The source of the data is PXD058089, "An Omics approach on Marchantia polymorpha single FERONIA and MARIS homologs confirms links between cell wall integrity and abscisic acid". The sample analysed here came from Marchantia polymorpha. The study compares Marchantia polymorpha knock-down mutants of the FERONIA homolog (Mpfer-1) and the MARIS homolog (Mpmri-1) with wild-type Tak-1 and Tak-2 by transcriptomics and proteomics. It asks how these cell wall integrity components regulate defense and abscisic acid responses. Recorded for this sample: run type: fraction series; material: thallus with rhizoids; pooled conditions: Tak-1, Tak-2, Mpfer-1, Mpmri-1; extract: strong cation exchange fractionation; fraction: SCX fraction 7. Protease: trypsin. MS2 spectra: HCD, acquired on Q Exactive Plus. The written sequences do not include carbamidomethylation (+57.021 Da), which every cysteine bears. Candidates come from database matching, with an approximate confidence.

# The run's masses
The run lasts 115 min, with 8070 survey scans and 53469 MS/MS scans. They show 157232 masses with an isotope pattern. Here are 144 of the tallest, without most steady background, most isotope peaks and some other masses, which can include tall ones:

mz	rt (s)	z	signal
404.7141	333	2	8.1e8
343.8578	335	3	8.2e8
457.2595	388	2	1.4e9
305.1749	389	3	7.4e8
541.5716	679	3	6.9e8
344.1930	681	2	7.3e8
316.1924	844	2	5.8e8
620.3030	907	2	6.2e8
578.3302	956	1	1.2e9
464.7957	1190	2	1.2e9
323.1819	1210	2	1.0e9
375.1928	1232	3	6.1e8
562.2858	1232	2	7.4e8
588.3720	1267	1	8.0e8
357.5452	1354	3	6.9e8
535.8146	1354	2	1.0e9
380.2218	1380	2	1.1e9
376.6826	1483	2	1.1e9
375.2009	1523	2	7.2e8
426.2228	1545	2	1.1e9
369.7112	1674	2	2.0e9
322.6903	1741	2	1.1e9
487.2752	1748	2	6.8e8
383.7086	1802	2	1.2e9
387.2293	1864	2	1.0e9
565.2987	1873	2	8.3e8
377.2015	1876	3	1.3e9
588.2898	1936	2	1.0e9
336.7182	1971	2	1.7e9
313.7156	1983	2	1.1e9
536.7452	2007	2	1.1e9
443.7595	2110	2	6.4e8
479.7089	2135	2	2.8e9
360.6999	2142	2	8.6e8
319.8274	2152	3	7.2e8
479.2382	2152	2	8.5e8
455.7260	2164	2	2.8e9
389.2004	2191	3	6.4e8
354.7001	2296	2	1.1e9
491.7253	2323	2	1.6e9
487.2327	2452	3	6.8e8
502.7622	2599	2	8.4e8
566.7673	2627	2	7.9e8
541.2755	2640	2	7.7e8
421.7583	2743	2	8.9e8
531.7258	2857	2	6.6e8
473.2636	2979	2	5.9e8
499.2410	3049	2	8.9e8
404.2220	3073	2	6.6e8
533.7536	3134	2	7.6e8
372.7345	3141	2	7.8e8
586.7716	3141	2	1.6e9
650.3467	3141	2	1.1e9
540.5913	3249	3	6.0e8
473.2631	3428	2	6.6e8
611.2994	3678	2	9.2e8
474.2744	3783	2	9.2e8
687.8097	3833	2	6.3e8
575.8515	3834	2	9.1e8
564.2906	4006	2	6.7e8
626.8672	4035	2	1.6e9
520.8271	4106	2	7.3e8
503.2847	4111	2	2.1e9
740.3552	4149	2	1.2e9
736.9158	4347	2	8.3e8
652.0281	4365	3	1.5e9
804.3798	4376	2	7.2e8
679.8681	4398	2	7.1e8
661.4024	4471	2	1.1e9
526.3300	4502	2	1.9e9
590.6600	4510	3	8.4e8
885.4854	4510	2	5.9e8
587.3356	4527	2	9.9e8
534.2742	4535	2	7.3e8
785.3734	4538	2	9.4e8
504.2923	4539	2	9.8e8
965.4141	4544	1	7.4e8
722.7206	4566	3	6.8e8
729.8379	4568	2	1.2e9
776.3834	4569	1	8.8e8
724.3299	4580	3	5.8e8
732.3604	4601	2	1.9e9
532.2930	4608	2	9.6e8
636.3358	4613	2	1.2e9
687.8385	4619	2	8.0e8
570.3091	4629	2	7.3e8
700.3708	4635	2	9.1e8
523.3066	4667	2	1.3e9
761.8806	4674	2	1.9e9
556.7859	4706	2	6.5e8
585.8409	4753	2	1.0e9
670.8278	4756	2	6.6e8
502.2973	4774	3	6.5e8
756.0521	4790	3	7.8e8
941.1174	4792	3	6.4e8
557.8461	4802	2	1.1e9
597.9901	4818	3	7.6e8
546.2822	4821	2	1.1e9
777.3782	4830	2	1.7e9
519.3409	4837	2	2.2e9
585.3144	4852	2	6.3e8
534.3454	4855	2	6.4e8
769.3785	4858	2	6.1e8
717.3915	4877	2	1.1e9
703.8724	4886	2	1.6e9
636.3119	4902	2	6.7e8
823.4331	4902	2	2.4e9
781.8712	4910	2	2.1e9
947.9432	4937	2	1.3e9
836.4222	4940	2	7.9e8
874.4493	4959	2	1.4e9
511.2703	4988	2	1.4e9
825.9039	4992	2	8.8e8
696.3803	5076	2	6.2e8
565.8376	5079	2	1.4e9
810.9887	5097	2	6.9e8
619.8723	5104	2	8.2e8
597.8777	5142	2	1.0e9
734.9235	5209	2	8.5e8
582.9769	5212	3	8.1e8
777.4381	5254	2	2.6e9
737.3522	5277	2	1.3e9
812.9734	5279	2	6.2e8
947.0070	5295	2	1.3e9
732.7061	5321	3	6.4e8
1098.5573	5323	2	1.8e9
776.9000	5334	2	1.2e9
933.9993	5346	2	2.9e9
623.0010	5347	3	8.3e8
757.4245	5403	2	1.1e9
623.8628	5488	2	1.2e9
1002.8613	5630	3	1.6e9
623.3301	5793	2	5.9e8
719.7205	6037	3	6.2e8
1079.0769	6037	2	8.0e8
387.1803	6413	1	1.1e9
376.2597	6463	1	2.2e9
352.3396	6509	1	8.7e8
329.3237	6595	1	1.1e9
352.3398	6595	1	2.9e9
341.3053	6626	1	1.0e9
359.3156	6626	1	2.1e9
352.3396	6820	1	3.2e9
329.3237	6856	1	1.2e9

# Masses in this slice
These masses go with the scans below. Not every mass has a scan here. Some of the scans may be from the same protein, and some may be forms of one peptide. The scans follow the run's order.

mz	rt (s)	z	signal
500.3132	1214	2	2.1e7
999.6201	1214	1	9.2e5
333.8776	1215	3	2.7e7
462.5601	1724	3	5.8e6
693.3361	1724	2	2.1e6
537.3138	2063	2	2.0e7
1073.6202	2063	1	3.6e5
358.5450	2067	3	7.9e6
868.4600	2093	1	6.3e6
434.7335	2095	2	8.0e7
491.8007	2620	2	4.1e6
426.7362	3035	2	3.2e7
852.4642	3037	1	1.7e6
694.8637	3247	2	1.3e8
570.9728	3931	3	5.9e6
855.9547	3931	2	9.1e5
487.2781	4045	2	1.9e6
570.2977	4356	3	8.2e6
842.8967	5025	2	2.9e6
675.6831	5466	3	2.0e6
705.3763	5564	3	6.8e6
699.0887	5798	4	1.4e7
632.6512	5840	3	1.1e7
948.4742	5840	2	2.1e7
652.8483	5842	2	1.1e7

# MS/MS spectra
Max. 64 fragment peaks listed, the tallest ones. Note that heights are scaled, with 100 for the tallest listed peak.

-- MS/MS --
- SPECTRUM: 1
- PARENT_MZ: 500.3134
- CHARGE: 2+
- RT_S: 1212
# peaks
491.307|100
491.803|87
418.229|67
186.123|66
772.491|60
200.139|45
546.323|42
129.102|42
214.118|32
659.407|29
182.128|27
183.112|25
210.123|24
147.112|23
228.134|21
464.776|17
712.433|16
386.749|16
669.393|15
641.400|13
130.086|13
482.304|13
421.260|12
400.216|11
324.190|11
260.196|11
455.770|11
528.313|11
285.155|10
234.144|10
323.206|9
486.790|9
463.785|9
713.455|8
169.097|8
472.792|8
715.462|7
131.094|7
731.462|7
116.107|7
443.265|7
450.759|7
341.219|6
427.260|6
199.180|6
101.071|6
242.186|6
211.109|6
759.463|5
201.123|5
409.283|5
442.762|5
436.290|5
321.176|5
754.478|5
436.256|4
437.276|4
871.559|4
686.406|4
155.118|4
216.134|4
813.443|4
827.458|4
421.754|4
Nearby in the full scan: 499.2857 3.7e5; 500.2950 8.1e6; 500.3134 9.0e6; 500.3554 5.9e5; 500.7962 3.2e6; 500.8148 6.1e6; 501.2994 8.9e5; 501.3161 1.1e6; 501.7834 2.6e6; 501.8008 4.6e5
Ranked matches:
1. QVLIKPSSK | 99%
Fragment assignments: y1 = 147.112 | y2 = 234.144 | y3 = 321.176 | y4 = 418.229 | y5 = 546.323 | y6 = 659.407 | y7 = 772.491 | y7²⁺ = 386.749 | y8 = 871.559 | b2 = 228.134 | b3 = 341.219 | b8²⁺ = 427.260 | y1-H2O = 129.102 | y1-NH3 = 130.086 | y2-H2O = 216.134 | y4-H2O = 400.216 | y5-H2O = 528.313 | y6-H2O = 641.400 | y7-H2O = 754.478 | b2-H2O = 210.123 | b2-NH3 = 211.109 | b3-H2O = 323.206 | b3-NH3 = 324.190 | b4-NH3 = 437.276 | a1 = 101.071 | a2 = 200.139 | p-H2O²⁺ = 491.307 | p-NH3²⁺ = 491.803 | int(IK) = 242.186

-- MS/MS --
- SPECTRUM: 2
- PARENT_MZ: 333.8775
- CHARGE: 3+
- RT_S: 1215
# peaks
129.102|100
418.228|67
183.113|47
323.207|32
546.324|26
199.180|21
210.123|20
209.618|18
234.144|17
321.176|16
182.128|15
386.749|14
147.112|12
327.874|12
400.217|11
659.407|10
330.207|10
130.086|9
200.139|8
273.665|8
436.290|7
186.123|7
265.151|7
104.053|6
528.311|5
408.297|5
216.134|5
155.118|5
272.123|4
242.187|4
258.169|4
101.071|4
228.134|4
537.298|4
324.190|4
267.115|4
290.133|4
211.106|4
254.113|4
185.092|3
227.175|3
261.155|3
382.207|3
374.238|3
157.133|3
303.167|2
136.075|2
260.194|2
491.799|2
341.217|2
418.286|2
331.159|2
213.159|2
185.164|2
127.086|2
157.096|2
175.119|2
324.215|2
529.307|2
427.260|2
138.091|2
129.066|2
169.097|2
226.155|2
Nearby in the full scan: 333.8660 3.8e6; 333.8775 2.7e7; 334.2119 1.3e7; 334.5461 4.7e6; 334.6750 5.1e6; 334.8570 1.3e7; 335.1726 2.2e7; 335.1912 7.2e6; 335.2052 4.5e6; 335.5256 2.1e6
The same neutral mass as scan 1, in a different charge state and at about the same time. Shared peaks include that scan's b8²⁺, y1, y2, y3, y4, y5, y6 and y7²⁺.
Ranked matches:
1. QVLIKPSSK | 99%
Fragment assignments: y1 = 147.112 | y2 = 234.144 | y3 = 321.176 | y4 = 418.228 | y4²⁺ = 209.618 | y5 = 546.324 | y5²⁺ = 273.665 | y6 = 659.407 | y6²⁺ = 330.207 | y7²⁺ = 386.749 | y7³⁺ = 258.169 | b2 = 228.134 | b3 = 341.217 | b8²⁺ = 427.260 | y1-H2O = 129.102 | y1-NH3 = 130.086 | y2-H2O = 216.134 | y3-H2O = 303.167 | y4-H2O = 400.217 | y5-H2O = 528.311 | y5-NH3²⁺ = 265.151 | b2-H2O = 210.123 | b2-NH3 = 211.106 | b3-H2O = 323.207 | b3-NH3 = 324.190 | a1 = 101.071 | a2 = 200.139 | p-H2O³⁺ = 327.874 | int(PS-CO) = 157.096 | int(PS) = 185.092 | int(VL-CO) = 185.164 | int(LI-CO) = 199.180 | int(VL) = 213.159 | int(KP) = 226.155 | int(LI) = 227.175 | int(IK) = 242.187 | int(PSS-H2O) = 254.113 | int(PSS) = 272.123

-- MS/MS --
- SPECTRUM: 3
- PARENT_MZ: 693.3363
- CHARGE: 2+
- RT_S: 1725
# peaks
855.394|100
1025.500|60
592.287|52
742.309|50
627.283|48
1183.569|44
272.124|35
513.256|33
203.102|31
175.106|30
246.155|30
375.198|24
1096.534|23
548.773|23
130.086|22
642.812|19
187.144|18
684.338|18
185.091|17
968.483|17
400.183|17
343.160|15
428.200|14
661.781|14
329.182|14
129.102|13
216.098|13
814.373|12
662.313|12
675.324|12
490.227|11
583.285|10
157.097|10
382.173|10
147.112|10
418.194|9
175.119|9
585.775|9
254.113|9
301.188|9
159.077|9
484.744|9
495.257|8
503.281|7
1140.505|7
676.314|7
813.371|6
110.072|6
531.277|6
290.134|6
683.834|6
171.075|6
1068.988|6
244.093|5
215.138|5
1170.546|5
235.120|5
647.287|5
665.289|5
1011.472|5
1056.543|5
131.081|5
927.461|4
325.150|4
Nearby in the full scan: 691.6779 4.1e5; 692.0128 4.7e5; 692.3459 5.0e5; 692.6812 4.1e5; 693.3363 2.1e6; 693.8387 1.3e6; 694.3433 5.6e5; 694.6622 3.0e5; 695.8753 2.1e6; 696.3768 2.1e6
Ranked matches:
1. TTSAGIIDHDEAR | 99%
Fragment assignments: y1 = 175.119 | y2 = 246.155 | y3 = 375.198 | y4 = 490.227 | y5 = 627.283 | y6 = 742.309 | y7 = 855.394 | y7²⁺ = 428.200 | y8 = 968.483 | y8²⁺ = 484.744 | y9 = 1025.500 | y9²⁺ = 513.256 | y10 = 1096.534 | y10²⁺ = 548.773 | y11 = 1183.569 | y11²⁺ = 592.287 | y12²⁺ = 642.812 | b2 = 203.102 | b3 = 290.134 | b5 = 418.194 | b6 = 531.277 | b10 = 1011.472 | b11 = 1140.505 | y11-H2O²⁺ = 583.285 | b2-H2O = 185.091 | b3-H2O = 272.124 | b4-H2O = 343.160 | b5-H2O = 400.183 | a2 = 175.106 | a6 = 503.281 | int(SA-CO) = 131.081 | int(SA) = 159.077 | int(SAG) = 216.098 | int(SAGI) = 329.182 | Imm-H = 110.072

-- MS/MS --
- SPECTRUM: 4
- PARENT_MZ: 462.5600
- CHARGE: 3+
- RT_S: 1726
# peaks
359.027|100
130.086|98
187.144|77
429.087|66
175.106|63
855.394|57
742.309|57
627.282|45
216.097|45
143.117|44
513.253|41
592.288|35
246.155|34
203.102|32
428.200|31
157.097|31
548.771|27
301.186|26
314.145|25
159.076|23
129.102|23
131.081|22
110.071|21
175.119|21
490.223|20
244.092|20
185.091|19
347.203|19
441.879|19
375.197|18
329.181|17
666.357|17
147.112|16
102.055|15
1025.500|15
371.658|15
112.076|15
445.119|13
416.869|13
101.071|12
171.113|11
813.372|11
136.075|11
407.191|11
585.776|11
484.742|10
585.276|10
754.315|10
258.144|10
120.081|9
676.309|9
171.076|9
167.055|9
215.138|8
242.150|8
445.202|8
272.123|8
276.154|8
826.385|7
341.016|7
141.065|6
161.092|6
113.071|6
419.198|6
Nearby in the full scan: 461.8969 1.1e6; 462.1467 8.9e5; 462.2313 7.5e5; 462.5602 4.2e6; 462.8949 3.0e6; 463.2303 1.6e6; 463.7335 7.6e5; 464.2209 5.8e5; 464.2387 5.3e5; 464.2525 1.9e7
Same neutral mass as scan 3, at another charge and at about the same time. The peaks in common include scan 3's y6, y7, y7²⁺, y8²⁺, y9, y9²⁺, y10²⁺ and y11²⁺.
Ranked matches:
1. TTSAGIIDHDEAR | 99%
Fragment assignments: y1 = 175.119 | y2 = 246.155 | y3 = 375.197 | y4 = 490.223 | y5 = 627.282 | y5²⁺ = 314.145 | y6 = 742.309 | y6²⁺ = 371.658 | y7 = 855.394 | y7²⁺ = 428.200 | y8²⁺ = 484.742 | y9 = 1025.500 | y9²⁺ = 513.253 | y10²⁺ = 548.771 | y11²⁺ = 592.288 | b2 = 203.102 | y7-H2O²⁺ = 419.198 | b2-H2O = 185.091 | b3-H2O = 272.123 | a2 = 175.106 | int(SAG) = 216.097 | int(AGI) = 242.150 | int(SAGI) = 329.181 | Imm-E = 102.055 | Imm-H = 110.071

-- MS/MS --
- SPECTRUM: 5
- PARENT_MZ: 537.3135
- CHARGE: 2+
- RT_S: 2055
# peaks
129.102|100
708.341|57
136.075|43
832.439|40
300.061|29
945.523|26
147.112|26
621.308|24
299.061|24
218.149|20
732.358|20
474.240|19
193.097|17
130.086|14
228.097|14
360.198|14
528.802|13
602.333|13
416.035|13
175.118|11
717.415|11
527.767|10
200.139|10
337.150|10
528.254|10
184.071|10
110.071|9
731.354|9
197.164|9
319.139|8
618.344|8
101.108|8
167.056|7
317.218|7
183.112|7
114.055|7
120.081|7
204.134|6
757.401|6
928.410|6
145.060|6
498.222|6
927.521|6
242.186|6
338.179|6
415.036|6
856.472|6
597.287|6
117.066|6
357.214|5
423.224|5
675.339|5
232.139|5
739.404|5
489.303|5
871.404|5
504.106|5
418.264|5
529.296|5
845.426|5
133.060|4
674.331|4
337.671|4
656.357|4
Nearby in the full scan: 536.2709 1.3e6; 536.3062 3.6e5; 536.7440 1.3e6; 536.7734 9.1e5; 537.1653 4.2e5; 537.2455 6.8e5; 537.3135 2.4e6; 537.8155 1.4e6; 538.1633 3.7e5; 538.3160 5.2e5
Ranked matches:
1. KLDVEATVAK | 99%
Fragment assignments: y1 = 147.112 | y2 = 218.149 | y3 = 317.218 | y4 = 418.264 | y5 = 489.303 | y6 = 618.344 | y7 = 717.415 | y8 = 832.439 | y9 = 945.523 | b2 = 242.186 | b3 = 357.214 | b6 = 656.357 | b7 = 757.401 | b8 = 856.472 | b9 = 927.521 | y1-H2O = 129.102 | y1-NH3 = 130.086 | y2-H2O = 200.139 | b7-H2O = 739.404 | a1 = 101.108 | p-NH3²⁺ = 528.802
Apparently also in the isolation window: GSGYSFNGAGR, 2+, precursor 536.74. Ions: b2 = 145.060 | y1 = 175.118 | y2 = 232.139 | y4 = 360.198 | y5 = 474.240 | y6 = 621.308 | y7 = 708.341 | y8 = 871.404

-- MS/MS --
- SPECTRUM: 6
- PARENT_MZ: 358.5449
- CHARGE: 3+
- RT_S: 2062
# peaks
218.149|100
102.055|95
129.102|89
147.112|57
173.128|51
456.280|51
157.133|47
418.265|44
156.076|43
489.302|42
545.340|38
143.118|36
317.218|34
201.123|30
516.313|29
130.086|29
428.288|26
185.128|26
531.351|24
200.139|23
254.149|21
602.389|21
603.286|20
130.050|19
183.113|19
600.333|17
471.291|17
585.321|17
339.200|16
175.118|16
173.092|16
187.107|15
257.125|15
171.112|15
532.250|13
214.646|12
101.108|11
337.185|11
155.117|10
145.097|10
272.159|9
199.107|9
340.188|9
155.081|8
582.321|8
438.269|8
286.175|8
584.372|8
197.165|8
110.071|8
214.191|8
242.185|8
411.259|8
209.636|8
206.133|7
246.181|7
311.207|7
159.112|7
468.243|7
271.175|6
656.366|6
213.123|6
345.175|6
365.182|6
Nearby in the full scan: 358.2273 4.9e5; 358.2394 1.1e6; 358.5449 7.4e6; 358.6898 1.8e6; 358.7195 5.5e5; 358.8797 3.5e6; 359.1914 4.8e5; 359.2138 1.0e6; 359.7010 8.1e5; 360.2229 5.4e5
Same neutral mass as scan 5, in a different charge state and at about the same time. Recurring here: that scan's b2, b6, y1, y2, y3, y4 and y5.
Ranked matches:
1. KLDVEATVAK | 99%
Fragment assignments: y1 = 147.112 | y2 = 218.149 | y3 = 317.218 | y3²⁺ = 159.112 | y4 = 418.265 | y4²⁺ = 209.636 | y5 = 489.302 | b2 = 242.185 | b4 = 456.280 | b5 = 585.321 | b6 = 656.366 | y1-H2O = 129.102 | y1-NH3 = 130.086 | y2-H2O = 200.139 | y2-NH3 = 201.123 | y5-H2O = 471.291 | y6-H2O = 600.333 | b3-H2O = 339.200 | b3-NH3 = 340.188 | b4-H2O = 438.269 | a1 = 101.108 | a2 = 214.191 | a4 = 428.288 | int(ATV-H2O) = 254.149 | int(ATV) = 272.159 | Imm-E = 102.055

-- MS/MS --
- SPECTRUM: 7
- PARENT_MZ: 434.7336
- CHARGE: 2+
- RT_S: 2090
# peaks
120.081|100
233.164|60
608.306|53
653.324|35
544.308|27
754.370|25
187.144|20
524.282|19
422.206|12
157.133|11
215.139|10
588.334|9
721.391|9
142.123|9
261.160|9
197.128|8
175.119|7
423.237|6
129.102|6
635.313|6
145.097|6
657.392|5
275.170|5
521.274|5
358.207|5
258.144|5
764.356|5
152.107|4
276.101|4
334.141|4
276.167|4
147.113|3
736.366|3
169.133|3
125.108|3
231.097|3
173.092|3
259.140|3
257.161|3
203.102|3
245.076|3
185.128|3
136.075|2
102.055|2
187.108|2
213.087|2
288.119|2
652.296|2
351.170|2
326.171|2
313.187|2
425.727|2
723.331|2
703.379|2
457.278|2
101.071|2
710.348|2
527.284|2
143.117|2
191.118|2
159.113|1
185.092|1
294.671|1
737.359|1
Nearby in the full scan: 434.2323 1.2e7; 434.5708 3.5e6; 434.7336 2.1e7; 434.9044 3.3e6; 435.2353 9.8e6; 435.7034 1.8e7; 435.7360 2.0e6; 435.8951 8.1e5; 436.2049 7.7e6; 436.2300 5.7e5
Ranked matches:
1. FLSVM[+15.9949]QK | 98%
Fragment assignments: y1 = 147.113 | y2 = 275.170 | y3 = 422.206 | y4 = 521.274 | y5 = 608.306 | y6 = 721.391 | b2 = 261.160 | y1-H2O = 129.102 | y2-H2O = 257.161 | y2-NH3 = 258.144 | y3-CH4SO = 358.207 | y4-CH4SO = 457.278 | y5-CH4SO = 544.308 | y6-CH4SO = 657.392 | y6-H2O = 703.379 | a2 = 233.164 | p-H2O²⁺ = 425.727 | int(SV-CO) = 159.113 | int(SV) = 187.108 | int(M[+15.9949]Q) = 276.101 | int(SVM[+15.9949]) = 334.141 | Imm-Q = 101.071 | Imm-F = 120.081

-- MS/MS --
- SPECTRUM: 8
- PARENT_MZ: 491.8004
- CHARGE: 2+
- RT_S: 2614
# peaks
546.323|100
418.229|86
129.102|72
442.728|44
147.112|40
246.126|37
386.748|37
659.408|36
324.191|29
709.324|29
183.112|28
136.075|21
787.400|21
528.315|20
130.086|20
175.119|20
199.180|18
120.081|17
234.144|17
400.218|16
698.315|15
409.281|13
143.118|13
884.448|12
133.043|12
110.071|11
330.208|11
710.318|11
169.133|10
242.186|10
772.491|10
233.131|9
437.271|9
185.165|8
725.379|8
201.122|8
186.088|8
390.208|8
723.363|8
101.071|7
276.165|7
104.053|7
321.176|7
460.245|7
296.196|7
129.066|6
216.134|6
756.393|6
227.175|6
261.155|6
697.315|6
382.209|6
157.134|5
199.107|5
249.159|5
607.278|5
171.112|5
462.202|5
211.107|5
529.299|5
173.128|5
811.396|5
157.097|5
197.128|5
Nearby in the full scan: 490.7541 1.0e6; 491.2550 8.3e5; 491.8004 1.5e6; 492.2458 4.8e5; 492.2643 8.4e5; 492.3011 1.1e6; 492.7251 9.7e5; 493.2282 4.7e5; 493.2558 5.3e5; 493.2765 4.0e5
Against scan 2, this peptide measures about 17.02 Da lighter. Shared peaks include that scan's y1, y2, y3, y4, y5, y6, y6²⁺ and y7²⁺. Moved by the same mass: scan 2's b2 to 211.107, b3 to 324.191.
Ranked matches:
1. [-17.0265]-QVLIKPSSK | 99%
Fragment assignments: y1 = 147.112 | y2 = 234.144 | y3 = 321.176 | y4 = 418.229 | y5 = 546.323 | y6 = 659.408 | y6²⁺ = 330.208 | y7 = 772.491 | y7²⁺ = 386.748 | b2 = 211.107 | b3 = 324.191 | b4 = 437.271 | y1-H2O = 129.102 | y1-NH3 = 130.086 | y2-H2O = 216.134 | y4-H2O = 400.218 | y5-H2O = 528.315 | y5-NH3 = 529.299 | a2 = 183.112 | a3 = 296.196 | a4 = 409.281 | int(LI-CO) = 199.180 | int(LI) = 227.175 | int(IK) = 242.186 | Imm-Q = 101.071

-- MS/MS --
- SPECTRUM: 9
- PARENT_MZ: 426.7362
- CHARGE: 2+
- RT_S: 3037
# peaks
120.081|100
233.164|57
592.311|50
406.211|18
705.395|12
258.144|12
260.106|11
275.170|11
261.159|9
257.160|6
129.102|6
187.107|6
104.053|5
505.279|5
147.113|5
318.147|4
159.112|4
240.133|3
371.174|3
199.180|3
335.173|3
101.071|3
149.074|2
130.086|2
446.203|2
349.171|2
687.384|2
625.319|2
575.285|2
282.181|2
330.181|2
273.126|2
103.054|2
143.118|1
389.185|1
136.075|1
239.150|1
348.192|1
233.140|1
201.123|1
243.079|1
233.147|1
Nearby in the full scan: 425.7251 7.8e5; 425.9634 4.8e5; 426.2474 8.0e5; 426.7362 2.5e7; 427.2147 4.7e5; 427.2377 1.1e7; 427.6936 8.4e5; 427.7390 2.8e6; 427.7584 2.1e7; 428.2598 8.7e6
Against scan 7, this peptide measures about 15.99 Da lighter. The peaks in common include scan 7's b2, y1 and y2. Shifted by that mass: scan 7's y3 to 406.211, y4 to 505.279, y5 to 592.311, y6 to 705.395.
Ranked matches:
1. FLSVMQK | 99%
Fragment assignments: y1 = 147.113 | y2 = 275.170 | y3 = 406.211 | y4 = 505.279 | y5 = 592.311 | y6 = 705.395 | b2 = 261.159 | b3 = 348.192 | y1-H2O = 129.102 | y1-NH3 = 130.086 | y2-H2O = 257.160 | y2-NH3 = 258.144 | y3-NH3 = 389.185 | y5-NH3 = 575.285 | y6-H2O = 687.384 | b3-H2O = 330.181 | a2 = 233.164 | int(SV-CO) = 159.112 | int(SV) = 187.107 | int(LS) = 201.123 | int(MQ) = 260.106 | int(SVM) = 318.147 | int(SVMQ) = 446.203 | Imm-Q = 101.071 | Imm-M = 104.053 | Imm-F = 120.081

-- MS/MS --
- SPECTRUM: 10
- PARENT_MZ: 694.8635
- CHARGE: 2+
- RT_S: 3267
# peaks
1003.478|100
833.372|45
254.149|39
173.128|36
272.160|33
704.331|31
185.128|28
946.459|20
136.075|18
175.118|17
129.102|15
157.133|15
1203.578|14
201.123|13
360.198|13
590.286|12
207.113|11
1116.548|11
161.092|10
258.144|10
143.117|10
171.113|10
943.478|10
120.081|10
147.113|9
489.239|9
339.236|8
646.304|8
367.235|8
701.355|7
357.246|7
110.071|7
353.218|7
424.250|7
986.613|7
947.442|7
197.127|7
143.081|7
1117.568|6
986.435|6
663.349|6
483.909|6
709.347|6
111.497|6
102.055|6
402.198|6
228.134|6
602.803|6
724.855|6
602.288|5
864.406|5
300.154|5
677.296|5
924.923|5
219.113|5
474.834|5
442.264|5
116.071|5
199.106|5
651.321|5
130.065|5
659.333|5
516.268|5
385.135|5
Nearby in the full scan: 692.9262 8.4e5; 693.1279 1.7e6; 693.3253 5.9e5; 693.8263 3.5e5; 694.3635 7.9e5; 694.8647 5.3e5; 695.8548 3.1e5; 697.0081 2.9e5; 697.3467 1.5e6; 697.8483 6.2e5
Ranked matches: unidentified
Part of the spectrum fits: LASIGLENTEANR, 2+, precursor 694.36. Ions: y1 = 175.118 | b2 = 185.128 | b3 = 272.160 | y3 = 360.198 | b5 = 442.264 | y4 = 489.239 | y5 = 590.286 | y6 = 704.331 | y7 = 833.372 | y8 = 946.459 | y9 = 1003.478

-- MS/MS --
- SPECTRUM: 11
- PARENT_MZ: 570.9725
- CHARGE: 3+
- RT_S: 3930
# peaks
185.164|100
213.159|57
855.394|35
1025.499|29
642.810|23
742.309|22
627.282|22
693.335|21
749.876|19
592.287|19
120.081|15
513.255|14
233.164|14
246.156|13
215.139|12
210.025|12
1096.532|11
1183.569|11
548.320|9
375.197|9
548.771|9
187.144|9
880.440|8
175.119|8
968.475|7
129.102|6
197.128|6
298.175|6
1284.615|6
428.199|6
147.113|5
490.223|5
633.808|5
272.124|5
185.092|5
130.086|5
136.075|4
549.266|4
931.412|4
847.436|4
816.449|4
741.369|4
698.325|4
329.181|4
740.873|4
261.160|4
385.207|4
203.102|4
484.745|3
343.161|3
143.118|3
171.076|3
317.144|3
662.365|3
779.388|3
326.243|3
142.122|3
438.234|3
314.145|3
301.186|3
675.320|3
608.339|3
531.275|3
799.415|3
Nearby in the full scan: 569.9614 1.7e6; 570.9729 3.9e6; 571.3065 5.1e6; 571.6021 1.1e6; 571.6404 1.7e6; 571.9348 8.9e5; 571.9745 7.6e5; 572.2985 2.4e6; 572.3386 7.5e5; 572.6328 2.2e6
Compared with scan 4, the neutral mass is about 325.24 Da heavier. The peaks in common include that scan's y6, y7, y7²⁺, y8²⁺, y9, y9²⁺, y10²⁺ and y11²⁺.
Ranked matches:
1. IVLTTSAGIIDHDEAR | 99%
Fragment assignments: y1 = 175.119 | y2 = 246.156 | y3 = 375.197 | y4 = 490.223 | y5 = 627.282 | y5²⁺ = 314.145 | y6 = 742.309 | y7 = 855.394 | y7²⁺ = 428.199 | y8 = 968.475 | y8²⁺ = 484.745 | y9 = 1025.499 | y9²⁺ = 513.255 | y10 = 1096.532 | y10²⁺ = 548.771 | y11 = 1183.569 | y11²⁺ = 592.287 | y12 = 1284.615 | y12²⁺ = 642.810 | y13²⁺ = 693.335 | y14²⁺ = 749.876 | y15²⁺ = 799.415 | b2 = 213.159 | b3 = 326.243 | y12-H2O²⁺ = 633.808 | y14-H2O²⁺ = 740.873 | y14-NH3²⁺ = 741.369 | a2 = 185.164 | int(TT-H2O) = 185.092 | int(LT-CO) = 187.144 | int(LT-H2O) = 197.128 | int(TT) = 203.102 | int(LT) = 215.139 | int(TSAG) = 317.144 | int(SAGI) = 329.181

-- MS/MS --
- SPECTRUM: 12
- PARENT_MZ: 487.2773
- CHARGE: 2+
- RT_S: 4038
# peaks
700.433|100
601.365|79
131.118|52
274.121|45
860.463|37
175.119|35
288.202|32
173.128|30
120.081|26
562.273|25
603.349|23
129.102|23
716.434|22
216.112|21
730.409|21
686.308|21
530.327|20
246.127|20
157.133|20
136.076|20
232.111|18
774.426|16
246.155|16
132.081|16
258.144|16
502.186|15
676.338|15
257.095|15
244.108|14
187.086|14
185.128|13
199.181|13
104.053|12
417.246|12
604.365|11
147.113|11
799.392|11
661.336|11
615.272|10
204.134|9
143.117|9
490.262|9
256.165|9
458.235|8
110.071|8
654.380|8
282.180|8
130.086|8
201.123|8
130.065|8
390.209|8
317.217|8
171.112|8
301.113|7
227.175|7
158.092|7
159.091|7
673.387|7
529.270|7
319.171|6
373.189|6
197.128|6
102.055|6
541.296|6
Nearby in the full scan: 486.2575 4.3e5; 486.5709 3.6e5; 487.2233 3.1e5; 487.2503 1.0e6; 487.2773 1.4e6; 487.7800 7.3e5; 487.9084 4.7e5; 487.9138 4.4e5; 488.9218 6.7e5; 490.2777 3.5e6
Ranked matches:
1. LCVALIER | 99%
Fragment assignments: y1 = 175.119 | y3 = 417.246 | y4 = 530.327 | y5 = 601.365 | y6 = 700.433 | y7 = 860.463 | b2 = 274.121 | b3 = 373.189 | y1-NH3 = 158.092 | a2 = 246.127 | Imm-E = 102.055
Apparently also in the isolation window: RDDDIALVNAAMR, 3+, precursor 487.25. Ions: b4 = 502.186 | y5 = 562.273 | b5 = 615.272 | b6 = 686.308 | y7 = 774.426 | b7 = 799.392

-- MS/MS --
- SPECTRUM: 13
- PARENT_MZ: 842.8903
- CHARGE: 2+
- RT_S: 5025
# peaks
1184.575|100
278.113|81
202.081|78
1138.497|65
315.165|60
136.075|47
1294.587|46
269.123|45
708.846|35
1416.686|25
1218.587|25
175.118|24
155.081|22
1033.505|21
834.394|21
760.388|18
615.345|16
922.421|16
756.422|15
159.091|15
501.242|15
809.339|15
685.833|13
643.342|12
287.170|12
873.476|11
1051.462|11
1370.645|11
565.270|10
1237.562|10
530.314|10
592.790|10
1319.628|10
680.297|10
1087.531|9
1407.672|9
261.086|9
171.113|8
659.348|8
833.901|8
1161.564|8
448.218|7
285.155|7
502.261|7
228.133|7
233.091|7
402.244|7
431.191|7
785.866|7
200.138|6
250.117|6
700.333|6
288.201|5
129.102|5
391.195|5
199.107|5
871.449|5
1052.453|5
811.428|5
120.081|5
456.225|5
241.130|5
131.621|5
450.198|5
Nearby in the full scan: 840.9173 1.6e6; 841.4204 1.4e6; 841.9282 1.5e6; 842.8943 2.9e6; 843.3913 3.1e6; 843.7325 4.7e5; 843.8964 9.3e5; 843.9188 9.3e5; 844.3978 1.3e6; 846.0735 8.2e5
Ranked matches:
1. YNIGVSELEDW[+31.9898]TAR | 85%
Fragment assignments: y1 = 175.118 | y4 = 565.270 | y5 = 680.297 | y6 = 809.339 | y7 = 922.421 | y8 = 1051.462 | y9 = 1138.497 | y10 = 1237.562 | y11 = 1294.587 | y12 = 1407.672 | b2 = 278.113 | b3 = 391.195 | b4 = 448.218 | b2-NH3 = 261.086 | b4-NH3 = 431.191 | a2 = 250.117 | int(NIG) = 285.155 | Imm-Y = 136.075 | Imm-W = 159.091

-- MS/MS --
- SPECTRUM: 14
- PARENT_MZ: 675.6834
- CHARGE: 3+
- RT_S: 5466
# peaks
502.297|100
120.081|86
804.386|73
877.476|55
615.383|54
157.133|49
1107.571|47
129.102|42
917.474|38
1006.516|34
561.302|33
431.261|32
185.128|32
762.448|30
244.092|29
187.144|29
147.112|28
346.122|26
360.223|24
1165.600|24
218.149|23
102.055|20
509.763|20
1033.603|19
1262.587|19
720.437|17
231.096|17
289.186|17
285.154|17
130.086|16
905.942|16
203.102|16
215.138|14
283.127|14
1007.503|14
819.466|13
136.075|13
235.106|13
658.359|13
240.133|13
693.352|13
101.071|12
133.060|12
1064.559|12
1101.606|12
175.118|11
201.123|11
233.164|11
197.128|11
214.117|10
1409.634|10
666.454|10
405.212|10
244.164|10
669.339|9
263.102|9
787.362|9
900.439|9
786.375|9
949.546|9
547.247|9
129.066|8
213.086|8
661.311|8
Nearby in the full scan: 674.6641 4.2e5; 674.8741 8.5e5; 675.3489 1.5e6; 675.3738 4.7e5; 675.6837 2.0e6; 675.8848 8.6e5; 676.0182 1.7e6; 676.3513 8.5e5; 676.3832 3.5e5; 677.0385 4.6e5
Ranked matches:
1. KEFGVDQITEDFIAAAAAK at M+1 | 99%
Fragment assignments: y1 = 147.112 | y2 = 218.149 | y3 = 289.186 | y4 = 360.223 | y5 = 431.261 | y6 = 502.297 | y7 = 615.383 | y8 = 762.448 | y9 = 877.476 | y10 = 1006.516 | y11 = 1107.571 | b3 = 405.212 | b5 = 561.302 | b7 = 804.386 | b8 = 917.474 | b9²⁺ = 509.763 | b11 = 1262.587 | y1-H2O = 129.102 | y1-NH3 = 130.086 | y2-NH3 = 201.123 | b2-H2O = 240.133 | b7-H2O = 786.375 | b7-NH3 = 787.362 | b8-NH3 = 900.439 | p-H2O³⁺ = 669.339 | int(IA-CO) = 157.133 | int(IA) = 185.128 | int(IT-CO) = 187.144 | int(IT-H2O) = 197.128 | int(TE-CO) = 203.102 | int(TE-H2O) = 213.086 | int(AAA) = 214.117 | int(IT) = 215.138 | int(TE) = 231.096 | int(DF-CO) = 235.106 | int(DQ) = 244.092 | int(DF) = 263.102 | int(AAAA) = 285.154 | int(TED) = 346.122 | Imm-Q = 101.071 | Imm-E = 102.055 | Imm-F = 120.081

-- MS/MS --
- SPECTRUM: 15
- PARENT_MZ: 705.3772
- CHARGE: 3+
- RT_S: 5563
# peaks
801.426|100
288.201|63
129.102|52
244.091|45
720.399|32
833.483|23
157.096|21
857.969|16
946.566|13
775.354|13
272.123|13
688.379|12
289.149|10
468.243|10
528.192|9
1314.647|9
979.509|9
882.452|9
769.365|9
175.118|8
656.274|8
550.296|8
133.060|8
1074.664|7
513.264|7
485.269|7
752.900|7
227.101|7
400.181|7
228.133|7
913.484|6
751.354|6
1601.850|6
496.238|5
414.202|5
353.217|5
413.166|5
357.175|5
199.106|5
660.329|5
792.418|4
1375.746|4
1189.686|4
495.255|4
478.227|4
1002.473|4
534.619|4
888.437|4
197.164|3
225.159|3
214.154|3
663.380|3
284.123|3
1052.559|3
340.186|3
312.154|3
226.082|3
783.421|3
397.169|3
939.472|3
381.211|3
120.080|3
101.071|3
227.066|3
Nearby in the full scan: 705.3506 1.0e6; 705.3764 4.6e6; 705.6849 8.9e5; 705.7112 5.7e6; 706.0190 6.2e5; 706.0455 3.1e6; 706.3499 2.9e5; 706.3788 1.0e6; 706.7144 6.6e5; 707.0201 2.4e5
Ranked matches:
1. GVDQLPEGEDKLLGIFDLR | 99%
Fragment assignments: y1 = 175.118 | y2 = 288.201 | y4 = 550.296 | y5 = 663.380 | y6 = 720.399 | y7 = 833.483 | y8 = 946.566 | y9 = 1074.664 | y10 = 1189.686 | y12 = 1375.746 | y12²⁺ = 688.379 | y13²⁺ = 752.900 | y14 = 1601.850 | y14²⁺ = 801.426 | y15²⁺ = 857.969 | y17²⁺ = 979.509 | b2 = 157.096 | b3 = 272.123 | b4 = 400.181 | b5 = 513.264 | y14-H2O²⁺ = 792.418 | y16-NH3²⁺ = 913.484 | b5-H2O = 495.255 | b5-NH3 = 496.238 | a2 = 129.102 | a5 = 485.269 | int(PE-CO) = 199.106 | int(PE) = 227.101 | int(DQ) = 244.091 | int(PEG) = 284.123 | int(LPE) = 340.186 | int(DQL) = 357.175 | int(PEGE) = 413.166 | int(QLPE) = 468.243 | int(PEGED) = 528.192 | Imm-Q = 101.071 | Imm-F = 120.080
Apparently also in the isolation window: VQWLELDDLNIDDEQLR, 3+, precursor 705.35. Ions: b2 = 228.133 | y5 = 660.329 | y6 = 775.354 | y7 = 888.437 | y8 = 1002.473

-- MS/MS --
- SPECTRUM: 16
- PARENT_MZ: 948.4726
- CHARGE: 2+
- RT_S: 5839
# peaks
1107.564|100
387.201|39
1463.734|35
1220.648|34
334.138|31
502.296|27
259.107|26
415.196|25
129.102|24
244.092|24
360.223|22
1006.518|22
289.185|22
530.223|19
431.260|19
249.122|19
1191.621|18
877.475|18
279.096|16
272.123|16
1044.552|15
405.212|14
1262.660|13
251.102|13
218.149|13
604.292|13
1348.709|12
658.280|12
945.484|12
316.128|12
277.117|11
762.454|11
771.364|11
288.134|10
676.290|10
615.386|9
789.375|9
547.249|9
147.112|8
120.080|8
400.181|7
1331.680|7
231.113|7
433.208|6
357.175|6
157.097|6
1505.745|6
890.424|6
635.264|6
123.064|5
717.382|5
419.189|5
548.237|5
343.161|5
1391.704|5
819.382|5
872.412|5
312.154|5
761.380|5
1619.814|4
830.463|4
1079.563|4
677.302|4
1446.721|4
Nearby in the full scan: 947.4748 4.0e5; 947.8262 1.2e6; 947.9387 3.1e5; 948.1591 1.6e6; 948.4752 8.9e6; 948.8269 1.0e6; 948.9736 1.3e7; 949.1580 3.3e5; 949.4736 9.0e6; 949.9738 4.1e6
Ranked matches:
1. EFGVDQITEDFIAAAAAK | 99%
Fragment assignments: y1 = 147.112 | y2 = 218.149 | y3 = 289.185 | y4 = 360.223 | y5 = 431.260 | y6 = 502.296 | y7 = 615.386 | y8 = 762.454 | y9 = 877.475 | y10 = 1006.518 | y11 = 1107.564 | y12 = 1220.648 | y13 = 1348.709 | y14 = 1463.734 | y16 = 1619.814 | b2 = 277.117 | b3 = 334.138 | b4 = 433.208 | b5 = 548.237 | b6 = 676.290 | b7 = 789.375 | b8 = 890.424 | y1-H2O = 129.102 | y13-NH3 = 1331.680 | b2-H2O = 259.107 | b3-H2O = 316.128 | b4-H2O = 415.196 | b5-H2O = 530.223 | b6-H2O = 658.280 | b7-H2O = 771.364 | b8-H2O = 872.412 | a2 = 249.122 | a4 = 405.212 | a7 = 761.380 | int(GV) = 157.097 | int(DQ) = 244.092 | int(GVD) = 272.123 | int(VDQ) = 343.161 | int(DQI) = 357.175 | int(GVDQ) = 400.181 | int(FGVD) = 419.189 | Imm-F = 120.080

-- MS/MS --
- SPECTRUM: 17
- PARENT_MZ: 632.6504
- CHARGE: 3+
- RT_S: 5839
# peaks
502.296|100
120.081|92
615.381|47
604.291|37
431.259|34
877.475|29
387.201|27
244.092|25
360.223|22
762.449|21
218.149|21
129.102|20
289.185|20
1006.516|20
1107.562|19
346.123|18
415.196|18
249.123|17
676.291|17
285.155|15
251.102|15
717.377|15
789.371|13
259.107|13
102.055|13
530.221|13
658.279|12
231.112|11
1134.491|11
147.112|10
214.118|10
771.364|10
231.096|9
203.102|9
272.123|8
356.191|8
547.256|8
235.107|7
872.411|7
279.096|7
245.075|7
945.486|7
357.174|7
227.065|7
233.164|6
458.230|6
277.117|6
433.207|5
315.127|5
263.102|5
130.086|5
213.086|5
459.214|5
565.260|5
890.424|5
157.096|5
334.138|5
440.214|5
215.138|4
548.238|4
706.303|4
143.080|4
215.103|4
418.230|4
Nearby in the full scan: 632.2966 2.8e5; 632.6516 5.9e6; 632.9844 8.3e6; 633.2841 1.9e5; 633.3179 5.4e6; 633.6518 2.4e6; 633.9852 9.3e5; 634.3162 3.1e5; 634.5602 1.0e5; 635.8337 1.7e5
The same neutral mass as scan 16, in a different charge state and at about the same time. The peaks in common include that scan's y4, y5, y6, y7, y8, y9, y10 and y11.
Ranked matches:
1. EFGVDQITEDFIAAAAAK | 99%
Fragment assignments: y1 = 147.112 | y2 = 218.149 | y3 = 289.185 | y4 = 360.223 | y5 = 431.259 | y6 = 502.296 | y7 = 615.381 | y8 = 762.449 | y9 = 877.475 | y10 = 1006.516 | y11 = 1107.562 | b2 = 277.117 | b3 = 334.138 | b4 = 433.207 | b5 = 548.238 | b6 = 676.291 | b7 = 789.371 | b8 = 890.424 | b10 = 1134.491 | y1-H2O = 129.102 | y1-NH3 = 130.086 | b2-H2O = 259.107 | b4-H2O = 415.196 | b5-H2O = 530.221 | b6-H2O = 658.279 | b7-H2O = 771.364 | b8-H2O = 872.411 | a1 = 102.055 | a2 = 249.123 | int(AA) = 143.080 | int(GV) = 157.096 | int(TE-CO) = 203.102 | int(TE-H2O) = 213.086 | int(AAA) = 214.118 | int(VD) = 215.103 | int(IT) = 215.138 | int(ED-H2O) = 227.065 | int(TE) = 231.096 | int(DF-CO) = 235.107 | int(DQ) = 244.092 | int(ED) = 245.075 | int(DF) = 263.102 | int(GVD) = 272.123 | int(AAAA) = 285.155 | int(TED) = 346.123 | int(DQI) = 357.174 | Imm-F = 120.081

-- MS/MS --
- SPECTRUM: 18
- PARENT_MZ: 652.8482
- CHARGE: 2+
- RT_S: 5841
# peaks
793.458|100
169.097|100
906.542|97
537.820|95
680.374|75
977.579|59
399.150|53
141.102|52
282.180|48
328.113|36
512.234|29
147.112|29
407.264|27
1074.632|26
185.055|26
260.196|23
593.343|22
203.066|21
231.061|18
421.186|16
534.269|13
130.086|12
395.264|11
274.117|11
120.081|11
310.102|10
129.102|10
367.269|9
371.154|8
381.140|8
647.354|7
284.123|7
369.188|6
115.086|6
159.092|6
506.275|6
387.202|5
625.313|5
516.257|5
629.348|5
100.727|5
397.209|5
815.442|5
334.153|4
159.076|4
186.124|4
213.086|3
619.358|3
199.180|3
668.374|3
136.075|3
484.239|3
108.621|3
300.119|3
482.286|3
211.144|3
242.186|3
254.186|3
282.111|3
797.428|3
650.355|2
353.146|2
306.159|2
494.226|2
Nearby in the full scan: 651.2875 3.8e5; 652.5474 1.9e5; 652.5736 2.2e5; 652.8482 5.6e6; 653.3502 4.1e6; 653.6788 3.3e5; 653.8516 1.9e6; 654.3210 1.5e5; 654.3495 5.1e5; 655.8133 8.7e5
Ranked matches:
1. DDPALISWFLK | 99%
Fragment assignments: y1 = 147.112 | y2 = 260.196 | y3 = 407.264 | y4 = 593.343 | y5 = 680.374 | y6 = 793.458 | y7 = 906.542 | y8 = 977.579 | y9 = 1074.632 | y9²⁺ = 537.820 | b2 = 231.061 | b3 = 328.113 | b4 = 399.150 | b5 = 512.234 | b6 = 625.313 | y1-H2O = 129.102 | y1-NH3 = 130.086 | y2-H2O = 242.186 | b3-H2O = 310.102 | b4-H2O = 381.140 | b5-H2O = 494.226 | a2 = 203.066 | a3 = 300.119 | a4 = 371.154 | a5 = 484.239 | int(PA-CO) = 141.102 | int(PA) = 169.097 | int(DP) = 213.086 | int(SW) = 274.117 | int(PAL) = 282.180 | int(DPA) = 284.123 | int(WF-CO) = 306.159 | int(WF) = 334.153 | int(ISW) = 387.202 | int(PALI) = 395.264 | int(DPAL) = 397.209 | int(SWF) = 421.186 | int(ISWF) = 534.269 | int(PALISW) = 668.374 | Imm-F = 120.081 | Imm-W = 159.092

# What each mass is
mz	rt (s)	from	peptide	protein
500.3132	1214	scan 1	QVLIKPSSK	40S ribosomal protein S15a (A0A176W5G8)
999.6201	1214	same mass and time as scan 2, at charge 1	QVLIKPSSK	40S ribosomal protein S15a (A0A176W5G8)
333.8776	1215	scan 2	QVLIKPSSK	40S ribosomal protein S15a (A0A176W5G8)
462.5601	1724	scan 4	TTSAGIIDHDEAR	40S ribosomal protein S15a (A0A176W5G8)
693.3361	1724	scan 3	TTSAGIIDHDEAR	40S ribosomal protein S15a (A0A176W5G8)
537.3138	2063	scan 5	KLDVEATVAK	CRAL-TRIO domain-containing protein (A0AAF6B585)
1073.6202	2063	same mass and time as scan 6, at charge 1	KLDVEATVAK	CRAL-TRIO domain-containing protein (A0AAF6B585)
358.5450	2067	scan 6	KLDVEATVAK	CRAL-TRIO domain-containing protein (A0AAF6B585)
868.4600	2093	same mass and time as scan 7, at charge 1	FLSVM[+15.9949]QK	40S ribosomal protein S15a (A0A176W5G8)
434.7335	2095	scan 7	FLSVM[+15.9949]QK	40S ribosomal protein S15a (A0A176W5G8)
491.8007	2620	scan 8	[-17.0265]-QVLIKPSSK	40S ribosomal protein S15a (A0A176W5G8)
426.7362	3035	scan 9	FLSVMQK	40S ribosomal protein S15a (A0A176W5G8)
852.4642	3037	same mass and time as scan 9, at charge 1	FLSVMQK	40S ribosomal protein S15a (A0A176W5G8)
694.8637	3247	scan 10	no label	-
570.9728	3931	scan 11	IVLTTSAGIIDHDEAR	40S ribosomal protein S15a (A0A176W5G8)
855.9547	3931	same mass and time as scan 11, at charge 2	IVLTTSAGIIDHDEAR	40S ribosomal protein S15a (A0A176W5G8)
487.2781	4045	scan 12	LCVALIER	CRAL-TRIO domain-containing protein (A0AAF6B585)
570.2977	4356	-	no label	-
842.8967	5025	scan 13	YNIGVSELEDW[+31.9898]TAR	40S ribosomal protein S15a (A0A176W5G8)
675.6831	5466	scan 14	KEFGVDQITEDFIAAAAAK at M+1	CRAL-TRIO domain-containing protein (A0AAF6B585)
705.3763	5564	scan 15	GVDQLPEGEDKLLGIFDLR	CRAL-TRIO domain-containing protein (A0AAF6B585)
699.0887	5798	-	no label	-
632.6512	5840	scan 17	EFGVDQITEDFIAAAAAK	CRAL-TRIO domain-containing protein (A0AAF6B585)
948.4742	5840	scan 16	EFGVDQITEDFIAAAAAK	CRAL-TRIO domain-containing protein (A0AAF6B585)
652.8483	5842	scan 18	DDPALISWFLK	CRAL-TRIO domain-containing protein (A0AAF6B585)

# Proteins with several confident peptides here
- Scans 1, 2, 3, 4, 7, 8, 9, 11 and 13: 5 peptides of 40S ribosomal protein S15a (AXG93_209s1160, A0A176W5G8). These scans cover residues 24-32, 37-43, 79-92 and 102-117 of its 130 residues.
- Scans 5, 6, 12, 14, 15, 16, 17 and 18: 6 peptides of CRAL-TRIO domain-containing protein (Mp_4g01620, A0AAF6B585). These scans cover residues 105-115, 118-127, 136-154 and 191-217 of its 297 residues.